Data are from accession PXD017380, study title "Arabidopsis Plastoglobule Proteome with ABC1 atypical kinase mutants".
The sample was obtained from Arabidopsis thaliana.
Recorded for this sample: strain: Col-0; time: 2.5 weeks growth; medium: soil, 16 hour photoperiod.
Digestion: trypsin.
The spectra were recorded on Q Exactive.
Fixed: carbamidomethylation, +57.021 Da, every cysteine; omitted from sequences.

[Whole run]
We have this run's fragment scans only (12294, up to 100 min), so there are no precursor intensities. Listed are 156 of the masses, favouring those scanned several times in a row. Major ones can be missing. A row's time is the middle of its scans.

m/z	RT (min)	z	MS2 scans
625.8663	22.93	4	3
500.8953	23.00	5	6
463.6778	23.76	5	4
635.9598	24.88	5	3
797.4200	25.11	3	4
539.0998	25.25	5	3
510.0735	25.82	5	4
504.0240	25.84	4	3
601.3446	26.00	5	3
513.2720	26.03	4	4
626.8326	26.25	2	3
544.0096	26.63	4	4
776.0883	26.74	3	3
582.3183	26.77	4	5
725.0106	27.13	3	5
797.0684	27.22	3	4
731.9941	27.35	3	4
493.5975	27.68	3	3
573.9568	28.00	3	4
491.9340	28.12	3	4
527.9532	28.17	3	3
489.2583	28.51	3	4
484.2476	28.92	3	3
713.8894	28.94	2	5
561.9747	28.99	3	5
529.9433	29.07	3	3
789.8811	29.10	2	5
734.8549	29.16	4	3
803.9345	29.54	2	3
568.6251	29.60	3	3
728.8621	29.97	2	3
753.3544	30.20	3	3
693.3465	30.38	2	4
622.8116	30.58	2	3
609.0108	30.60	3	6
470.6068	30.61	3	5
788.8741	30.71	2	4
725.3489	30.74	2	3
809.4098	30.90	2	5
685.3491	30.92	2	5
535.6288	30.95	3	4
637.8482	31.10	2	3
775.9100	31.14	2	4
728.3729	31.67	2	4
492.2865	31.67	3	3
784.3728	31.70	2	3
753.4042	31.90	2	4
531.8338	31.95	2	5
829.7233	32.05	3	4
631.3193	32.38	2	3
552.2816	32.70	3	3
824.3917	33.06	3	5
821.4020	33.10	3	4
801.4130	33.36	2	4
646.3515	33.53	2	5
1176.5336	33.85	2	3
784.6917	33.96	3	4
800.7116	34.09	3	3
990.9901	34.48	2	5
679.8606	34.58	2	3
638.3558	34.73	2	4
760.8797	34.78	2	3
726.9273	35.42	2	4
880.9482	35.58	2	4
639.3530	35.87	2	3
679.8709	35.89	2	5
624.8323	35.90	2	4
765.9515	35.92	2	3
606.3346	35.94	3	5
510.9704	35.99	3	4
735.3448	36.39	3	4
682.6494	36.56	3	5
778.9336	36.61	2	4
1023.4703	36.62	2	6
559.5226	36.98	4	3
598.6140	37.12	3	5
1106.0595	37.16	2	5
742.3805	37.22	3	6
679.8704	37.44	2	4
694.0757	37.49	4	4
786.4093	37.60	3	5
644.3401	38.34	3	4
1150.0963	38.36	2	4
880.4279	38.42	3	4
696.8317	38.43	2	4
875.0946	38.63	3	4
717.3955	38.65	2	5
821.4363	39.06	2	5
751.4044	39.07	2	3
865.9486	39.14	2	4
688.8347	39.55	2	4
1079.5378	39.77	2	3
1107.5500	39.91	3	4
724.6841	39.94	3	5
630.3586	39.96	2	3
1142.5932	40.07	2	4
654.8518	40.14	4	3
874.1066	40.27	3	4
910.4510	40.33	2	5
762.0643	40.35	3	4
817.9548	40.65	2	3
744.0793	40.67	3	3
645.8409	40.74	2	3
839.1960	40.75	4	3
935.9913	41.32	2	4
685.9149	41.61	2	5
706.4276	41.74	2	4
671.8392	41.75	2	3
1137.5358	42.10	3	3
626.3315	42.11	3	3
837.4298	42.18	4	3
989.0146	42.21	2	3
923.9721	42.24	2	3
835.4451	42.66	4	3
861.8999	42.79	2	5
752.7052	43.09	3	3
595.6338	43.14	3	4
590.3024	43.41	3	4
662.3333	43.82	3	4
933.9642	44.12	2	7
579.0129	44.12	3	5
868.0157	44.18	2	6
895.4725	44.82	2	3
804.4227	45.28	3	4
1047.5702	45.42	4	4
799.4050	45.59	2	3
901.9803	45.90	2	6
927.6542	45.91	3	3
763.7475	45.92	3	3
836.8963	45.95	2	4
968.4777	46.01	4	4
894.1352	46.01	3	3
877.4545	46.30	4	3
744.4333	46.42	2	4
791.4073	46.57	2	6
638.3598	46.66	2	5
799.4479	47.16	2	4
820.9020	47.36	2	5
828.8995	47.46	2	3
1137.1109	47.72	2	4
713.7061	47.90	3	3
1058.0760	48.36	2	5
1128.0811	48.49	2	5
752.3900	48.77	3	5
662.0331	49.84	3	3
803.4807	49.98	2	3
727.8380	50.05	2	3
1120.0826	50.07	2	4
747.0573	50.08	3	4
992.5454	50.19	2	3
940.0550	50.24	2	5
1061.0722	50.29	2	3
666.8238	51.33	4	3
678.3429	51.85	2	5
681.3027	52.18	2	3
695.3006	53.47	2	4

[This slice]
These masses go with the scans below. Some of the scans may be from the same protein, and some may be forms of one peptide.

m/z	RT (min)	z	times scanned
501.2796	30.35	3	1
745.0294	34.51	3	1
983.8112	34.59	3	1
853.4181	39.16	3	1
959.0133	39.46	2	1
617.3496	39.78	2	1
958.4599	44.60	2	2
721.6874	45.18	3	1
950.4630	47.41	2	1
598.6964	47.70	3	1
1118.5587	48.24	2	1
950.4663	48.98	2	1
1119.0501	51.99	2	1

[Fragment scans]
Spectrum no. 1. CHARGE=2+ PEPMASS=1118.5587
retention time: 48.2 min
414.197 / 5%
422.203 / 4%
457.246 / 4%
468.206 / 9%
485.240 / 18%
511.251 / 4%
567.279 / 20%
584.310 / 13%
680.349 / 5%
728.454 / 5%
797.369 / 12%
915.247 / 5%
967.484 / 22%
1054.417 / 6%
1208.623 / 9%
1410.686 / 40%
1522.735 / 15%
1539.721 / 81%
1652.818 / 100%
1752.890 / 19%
Explained peaks:
y4: 567.279
y6 +TE: 797.369
y8 +GL: 967.484
y10 +LQ: 1208.623
y12 +SD: 1410.686
y13 +E: 1539.721
y14 +I: 1652.818
b4: 414.197
b5 +A: 485.240
b6 +V: 584.310
b5-NH3: 468.206
a5: 457.246
Best match: NGLEAVIESDLQGLTEYEQK [90%]
From: Malate dehydrogenase, chloroplastic (At3g47520, Q9SN86)

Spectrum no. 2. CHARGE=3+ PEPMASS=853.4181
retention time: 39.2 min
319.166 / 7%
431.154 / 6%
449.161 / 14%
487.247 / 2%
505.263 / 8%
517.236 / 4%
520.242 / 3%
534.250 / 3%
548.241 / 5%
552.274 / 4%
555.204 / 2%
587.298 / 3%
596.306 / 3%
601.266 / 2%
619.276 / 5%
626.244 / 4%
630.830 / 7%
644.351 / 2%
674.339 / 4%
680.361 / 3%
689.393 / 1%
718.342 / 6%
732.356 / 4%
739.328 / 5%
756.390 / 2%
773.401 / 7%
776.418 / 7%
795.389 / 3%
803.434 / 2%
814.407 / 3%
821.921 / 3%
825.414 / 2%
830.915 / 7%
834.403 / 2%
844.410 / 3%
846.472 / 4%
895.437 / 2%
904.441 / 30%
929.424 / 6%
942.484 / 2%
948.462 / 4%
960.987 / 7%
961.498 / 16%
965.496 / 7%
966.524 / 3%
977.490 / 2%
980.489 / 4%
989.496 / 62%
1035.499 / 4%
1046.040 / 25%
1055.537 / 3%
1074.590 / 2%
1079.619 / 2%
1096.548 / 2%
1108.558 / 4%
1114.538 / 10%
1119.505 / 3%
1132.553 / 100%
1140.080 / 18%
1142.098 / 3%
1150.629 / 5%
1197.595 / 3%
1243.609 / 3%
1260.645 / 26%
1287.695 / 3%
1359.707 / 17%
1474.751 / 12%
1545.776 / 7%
Explained peaks: -
Best match: no reliable match

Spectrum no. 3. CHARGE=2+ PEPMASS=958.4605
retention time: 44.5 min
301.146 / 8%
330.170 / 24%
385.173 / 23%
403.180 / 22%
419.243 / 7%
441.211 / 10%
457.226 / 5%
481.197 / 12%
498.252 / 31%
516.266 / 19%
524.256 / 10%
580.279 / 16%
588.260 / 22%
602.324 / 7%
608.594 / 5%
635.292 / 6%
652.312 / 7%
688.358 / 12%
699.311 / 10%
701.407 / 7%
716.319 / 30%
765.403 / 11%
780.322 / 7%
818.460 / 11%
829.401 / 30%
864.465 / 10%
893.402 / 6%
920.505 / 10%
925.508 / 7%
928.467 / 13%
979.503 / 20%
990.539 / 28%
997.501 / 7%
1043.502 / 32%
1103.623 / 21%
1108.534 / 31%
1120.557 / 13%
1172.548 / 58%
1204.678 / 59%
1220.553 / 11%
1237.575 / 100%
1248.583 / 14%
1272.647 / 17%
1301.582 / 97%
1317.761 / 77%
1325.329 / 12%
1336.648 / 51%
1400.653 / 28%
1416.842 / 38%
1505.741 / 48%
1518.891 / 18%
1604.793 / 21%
Explained peaks:
y3 +FM[+15.9949]K: 441.211
y4 +M[+15.9949]: 588.260
y5 +Q: 716.319
y6 +L: 829.401
y7 +V: 928.467
y8 +D: 1043.502
y9 +E: 1172.548
y10 +E: 1301.582
y11 +V: 1400.653
b4: 403.180
b5 +L: 516.266
y4-CH4SO: 524.256
y5-CH4SO: 652.312
y6-CH4SO: 765.403
y7-CH4SO: 864.465
y8-CH4SO: 979.503
y11-CH4SO: 1336.648
b4-H2O: 385.173
b5-H2O: 498.252
b14-H2O: 1604.793
int(SEL): 330.170
Best match: SVSELVEEDVLQM[+15.9949]FM[+15.9949]K [99%]
From: NF-kappa-B inhibitor-like protein (MWD9.13, F4K9U7)

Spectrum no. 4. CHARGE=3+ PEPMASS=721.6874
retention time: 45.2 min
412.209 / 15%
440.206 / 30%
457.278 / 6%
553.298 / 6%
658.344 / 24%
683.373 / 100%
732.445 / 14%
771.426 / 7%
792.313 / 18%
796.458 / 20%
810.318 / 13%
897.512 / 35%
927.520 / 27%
Explained peaks:
y4: 457.278
y6 +PE: 683.373
y7 +L: 796.458
y8 +T: 897.512
b7: 810.318
b7-H2O: 792.313
Best match: DTEYDSVLDDLTLPENVPK [90%]
From: Gamma carbonic anhydrase 3, mitochondrial (GAMMACA3, Q94AU7)

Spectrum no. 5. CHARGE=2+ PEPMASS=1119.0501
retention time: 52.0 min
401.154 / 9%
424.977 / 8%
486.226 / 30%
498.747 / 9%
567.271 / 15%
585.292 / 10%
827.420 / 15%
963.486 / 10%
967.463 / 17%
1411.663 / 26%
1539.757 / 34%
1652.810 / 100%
Against scan 1, this peptide measures about 0.98 Da heavier. The peaks in common include that scan's y4, y8 and y14. Shifted by that mass: that scan's b5 to 486.226, b6 to 585.292.
Explained peaks:
y4: 567.271
y8: 967.463
y14: 1652.810
b5: 486.226
b6 +V: 585.292
b8 +IE: 827.420
Best match: N[+0.9840]GLEAVIESDLQGLTEYEQK [85%]
From: Malate dehydrogenase, chloroplastic (At3g47520, Q9SN86)

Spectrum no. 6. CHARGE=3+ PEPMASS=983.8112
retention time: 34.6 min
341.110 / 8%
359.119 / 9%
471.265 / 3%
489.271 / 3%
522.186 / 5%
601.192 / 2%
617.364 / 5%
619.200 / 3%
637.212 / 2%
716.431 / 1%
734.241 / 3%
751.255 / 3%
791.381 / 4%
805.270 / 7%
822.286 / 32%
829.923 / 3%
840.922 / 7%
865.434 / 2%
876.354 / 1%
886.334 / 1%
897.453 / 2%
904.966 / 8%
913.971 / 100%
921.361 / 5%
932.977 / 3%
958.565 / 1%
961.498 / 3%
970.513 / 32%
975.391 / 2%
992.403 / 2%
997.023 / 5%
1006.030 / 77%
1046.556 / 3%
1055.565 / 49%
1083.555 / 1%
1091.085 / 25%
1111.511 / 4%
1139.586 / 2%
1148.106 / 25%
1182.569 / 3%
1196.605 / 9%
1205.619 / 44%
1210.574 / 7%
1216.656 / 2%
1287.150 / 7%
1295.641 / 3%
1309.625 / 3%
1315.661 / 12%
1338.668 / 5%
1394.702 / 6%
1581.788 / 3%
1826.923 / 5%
Explained peaks: -
Best match: unidentified

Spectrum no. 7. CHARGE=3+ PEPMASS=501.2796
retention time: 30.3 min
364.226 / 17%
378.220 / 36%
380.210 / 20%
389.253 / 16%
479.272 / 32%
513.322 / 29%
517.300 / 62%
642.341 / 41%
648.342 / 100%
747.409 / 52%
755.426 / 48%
Explained peaks:
y5: 517.300
y6 +M: 648.342
y7 +V: 747.409
b3 +KNH: 380.210
b4 +V: 479.272
b5 +Y: 642.341
b6 +L: 755.426
b6++: 378.220
Best match: KNHVYLVMGAIEK [99%]
From: Nitrilase 1 (NIT1, P32961)

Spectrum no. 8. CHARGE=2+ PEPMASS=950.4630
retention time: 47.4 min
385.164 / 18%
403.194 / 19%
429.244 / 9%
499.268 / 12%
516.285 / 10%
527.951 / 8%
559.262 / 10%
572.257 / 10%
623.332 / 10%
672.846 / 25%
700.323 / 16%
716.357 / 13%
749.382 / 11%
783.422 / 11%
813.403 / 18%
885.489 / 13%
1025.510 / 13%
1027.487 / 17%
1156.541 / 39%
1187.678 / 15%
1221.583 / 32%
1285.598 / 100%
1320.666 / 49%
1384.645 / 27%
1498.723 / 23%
Relative to scan 3, this peptide measures about 16.00 Da lighter. Shifted by that mass: scan 3's y4 to 572.257, y5 to 700.323, y6 to 813.403, y8 to 1027.487, y9 to 1156.541.
Explained peaks:
y4: 572.257
y5 +Q: 700.323
y6 +L: 813.403
y8 +DV: 1027.487
y9 +E: 1156.541
y10 +E: 1285.598
y11 +V: 1384.645
y12++ +L: 749.382
y10-CH4SO: 1221.583
Best match: SVSELVEEDVLQMFM[+15.9949]K [55%] or SVSELVEEDVLQM[+15.9949]FMK [45%]
From: NF-kappa-B inhibitor-like protein (MWD9.13, F4K9U7)

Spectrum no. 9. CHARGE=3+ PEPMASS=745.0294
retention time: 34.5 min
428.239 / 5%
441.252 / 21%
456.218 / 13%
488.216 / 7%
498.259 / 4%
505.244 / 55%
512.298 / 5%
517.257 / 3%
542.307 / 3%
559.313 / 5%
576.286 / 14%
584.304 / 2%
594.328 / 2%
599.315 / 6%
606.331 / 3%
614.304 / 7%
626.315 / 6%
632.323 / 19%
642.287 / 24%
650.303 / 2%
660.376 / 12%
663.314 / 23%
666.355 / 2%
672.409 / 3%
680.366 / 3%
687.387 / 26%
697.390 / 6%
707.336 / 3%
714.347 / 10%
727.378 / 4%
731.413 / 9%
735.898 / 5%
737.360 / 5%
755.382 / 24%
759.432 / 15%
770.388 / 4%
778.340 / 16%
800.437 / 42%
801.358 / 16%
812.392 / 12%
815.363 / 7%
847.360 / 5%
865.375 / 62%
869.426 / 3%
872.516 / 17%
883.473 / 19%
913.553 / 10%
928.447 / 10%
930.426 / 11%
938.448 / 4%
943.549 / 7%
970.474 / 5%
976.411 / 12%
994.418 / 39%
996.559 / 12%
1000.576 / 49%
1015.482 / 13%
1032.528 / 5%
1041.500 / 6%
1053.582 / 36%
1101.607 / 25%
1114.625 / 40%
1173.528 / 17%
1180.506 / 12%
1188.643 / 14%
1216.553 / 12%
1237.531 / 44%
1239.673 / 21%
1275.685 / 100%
Explained peaks:
y4: 505.244
y5 +A: 576.286
y6 +S: 663.314
y7 +D: 778.340
y8 +S: 865.375
y9 +E: 994.418
y10 +W: 1180.506
y11 +G: 1237.531
y18+++: 707.336
b6: 697.390
b7 +W: 883.473
b8 +I: 996.559
b9 +G: 1053.582
b10 +W: 1239.673
y4-CH4SO: 441.252
y4-NH3: 488.216
y6-CH4SO: 599.315
y7-CH4SO: 714.347
y8-H2O: 847.360
y9-CH4SO: 930.426
y9-H2O: 976.411
y11-CH4SO: 1173.528
b6-NH3: 680.366
int(PTQEWI): 755.382
Best match: LKPTQEWIGWESDSAPM[+15.9949]NK [99%]
From: NF-kappa-B inhibitor-like protein (MWD9.13, F4K9U7)
Probably co-isolated: GITNSSLNEDYFK [z=2] - y6 815.363, y7 928.447, y8 1015.482, y10 1216.553

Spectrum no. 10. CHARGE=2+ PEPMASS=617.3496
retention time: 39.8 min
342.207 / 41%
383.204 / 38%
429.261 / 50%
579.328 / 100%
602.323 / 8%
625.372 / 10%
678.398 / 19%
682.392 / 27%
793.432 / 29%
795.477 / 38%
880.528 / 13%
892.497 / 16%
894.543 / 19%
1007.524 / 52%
Explained peaks:
y4: 383.204
y6 +PV: 579.328
y7 +V: 678.398
y8 +D: 793.432
y9 +V: 892.497
y10 +D: 1007.524
b3 +LID: 342.207
Best match: LIDVDVPVIGGH [99%]
From: Malate dehydrogenase, chloroplastic (At3g47520, Q9SN86)

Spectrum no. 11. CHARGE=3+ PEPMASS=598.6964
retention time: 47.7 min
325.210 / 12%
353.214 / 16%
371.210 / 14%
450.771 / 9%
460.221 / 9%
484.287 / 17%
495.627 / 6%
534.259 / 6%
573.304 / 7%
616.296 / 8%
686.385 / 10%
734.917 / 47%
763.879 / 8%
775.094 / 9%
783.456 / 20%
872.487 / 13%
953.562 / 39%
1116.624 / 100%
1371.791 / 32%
Explained peaks:
y3 +SHK: 371.210
y4 +L: 484.287
y6 +WI: 783.456
y8 +GL: 953.562
y9 +Y: 1116.624
y12 +AAI: 1371.791
y12++: 686.385
y13++ +P: 734.917
int(PAAIYG): 573.304
Best match: LVIPAAIYGLWILSHK [90%]
From: NF-kappa-B inhibitor-like protein (MWD9.13, F4K9U7)

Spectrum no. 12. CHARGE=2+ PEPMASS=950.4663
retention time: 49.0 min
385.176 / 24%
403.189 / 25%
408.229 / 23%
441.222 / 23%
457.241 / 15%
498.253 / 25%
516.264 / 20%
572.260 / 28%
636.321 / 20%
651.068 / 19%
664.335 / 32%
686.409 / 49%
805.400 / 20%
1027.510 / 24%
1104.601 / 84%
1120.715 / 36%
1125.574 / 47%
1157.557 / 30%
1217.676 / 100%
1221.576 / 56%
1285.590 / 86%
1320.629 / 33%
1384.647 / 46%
Against scan 3, the neutral mass is about 15.99 Da lighter. Recurring here: scan 3's b4, b5 and y3. Shifted by that mass: scan 3's y4 to 572.260, y8 to 1027.510, y10 to 1285.590, y11 to 1384.647.
Explained peaks:
y3 +FM[+15.9949]K: 441.222
y4 +M: 572.260
y8: 1027.510
y10 +EE: 1285.590
y11 +V: 1384.647
b4: 403.189
b5 +L: 516.264
y5-CH4SO: 636.321
y13-NH3++: 805.400
b4-H2O: 385.176
b5-H2O: 498.253
Best match: SVSELVEEDVLQMFM[+15.9949]K [80%] or SVSELVEEDVLQM[+15.9949]FMK [10%]
From: NF-kappa-B inhibitor-like protein (MWD9.13, F4K9U7)

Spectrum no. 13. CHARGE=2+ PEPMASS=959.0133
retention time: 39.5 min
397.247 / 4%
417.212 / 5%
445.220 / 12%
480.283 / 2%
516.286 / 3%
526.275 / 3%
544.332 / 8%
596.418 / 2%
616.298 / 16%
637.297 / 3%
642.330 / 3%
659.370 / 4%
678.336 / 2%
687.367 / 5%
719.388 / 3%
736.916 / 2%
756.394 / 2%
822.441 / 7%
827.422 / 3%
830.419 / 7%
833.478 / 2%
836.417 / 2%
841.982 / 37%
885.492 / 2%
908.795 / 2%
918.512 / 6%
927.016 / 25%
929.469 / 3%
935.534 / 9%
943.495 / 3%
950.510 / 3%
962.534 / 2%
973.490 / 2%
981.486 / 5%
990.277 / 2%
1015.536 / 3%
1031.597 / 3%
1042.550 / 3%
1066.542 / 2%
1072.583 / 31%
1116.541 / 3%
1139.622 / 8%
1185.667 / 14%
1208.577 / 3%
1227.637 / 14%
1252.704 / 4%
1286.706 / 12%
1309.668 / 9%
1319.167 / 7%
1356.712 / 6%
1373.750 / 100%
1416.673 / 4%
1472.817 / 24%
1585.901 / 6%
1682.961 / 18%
Explained peaks:
y6: 659.370
y7 +Y: 822.441
y8 +L: 935.534
y9 +H: 1072.583
y10 +L: 1185.667
y11 +T: 1286.706
y12 +S: 1373.750
y12++: 687.367
y13 +V: 1472.817
y13++: 736.916
y14 +L: 1585.901
y15 +P: 1682.961
y15++: 841.982
y16++ +S: 885.492
b4: 445.220
b15++: 836.417
y12-NH3: 1356.712
y15-NH3++: 833.478
b5-CH4SO: 480.283
b5-H2O: 526.275
b8-H2O: 827.422
b9-CH4SO: 918.512
b10-CH4SO: 1031.597
b12-H2O++: 678.336
p-CH4SO++: 927.016
p-NH3++: 950.510
int(SPLV): 397.247
Best match: M[+15.9949]SPLVSTLHLYDIANVK [99%]
From: Malate dehydrogenase, chloroplastic (At3g47520, Q9SN86)

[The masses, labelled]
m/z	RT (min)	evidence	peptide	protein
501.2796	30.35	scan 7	KNHVYLVMGAIEK	NIT1
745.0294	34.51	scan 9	LKPTQEWIGWESDSAPM[+15.9949]NK	MWD9.13
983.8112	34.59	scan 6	unassigned	-
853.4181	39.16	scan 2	unassigned	-
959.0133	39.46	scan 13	M[+15.9949]SPLVSTLHLYDIANVK	At3g47520
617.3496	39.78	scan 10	LIDVDVPVIGGH	At3g47520
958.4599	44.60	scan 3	SVSELVEEDVLQM[+15.9949]FM[+15.9949]K	MWD9.13
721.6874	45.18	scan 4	DTEYDSVLDDLTLPENVPK	GAMMACA3
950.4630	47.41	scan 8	SVSELVEEDVLQMFM[+15.9949]K (site uncertain)	MWD9.13
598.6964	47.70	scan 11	LVIPAAIYGLWILSHK	MWD9.13
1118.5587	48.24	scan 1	NGLEAVIESDLQGLTEYEQK	At3g47520
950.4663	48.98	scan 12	SVSELVEEDVLQMFM[+15.9949]K (site uncertain)	MWD9.13
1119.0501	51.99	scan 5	N[+0.9840]GLEAVIESDLQGLTEYEQK	At3g47520

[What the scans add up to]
- Scans 1, 5, 10 and 13: 3 peptides of Malate dehydrogenase, chloroplastic (At3g47520, Q9SN86). These scans cover residues 104-120, 247-258 and 355-374 of its 403 residues.
- Scans 3, 8, 9, 11 and 12: 3 peptides of NF-kappa-B inhibitor-like protein (MWD9.13, F4K9U7). These scans cover residues 50-65, 125-143 and 264-279 of its 340 residues.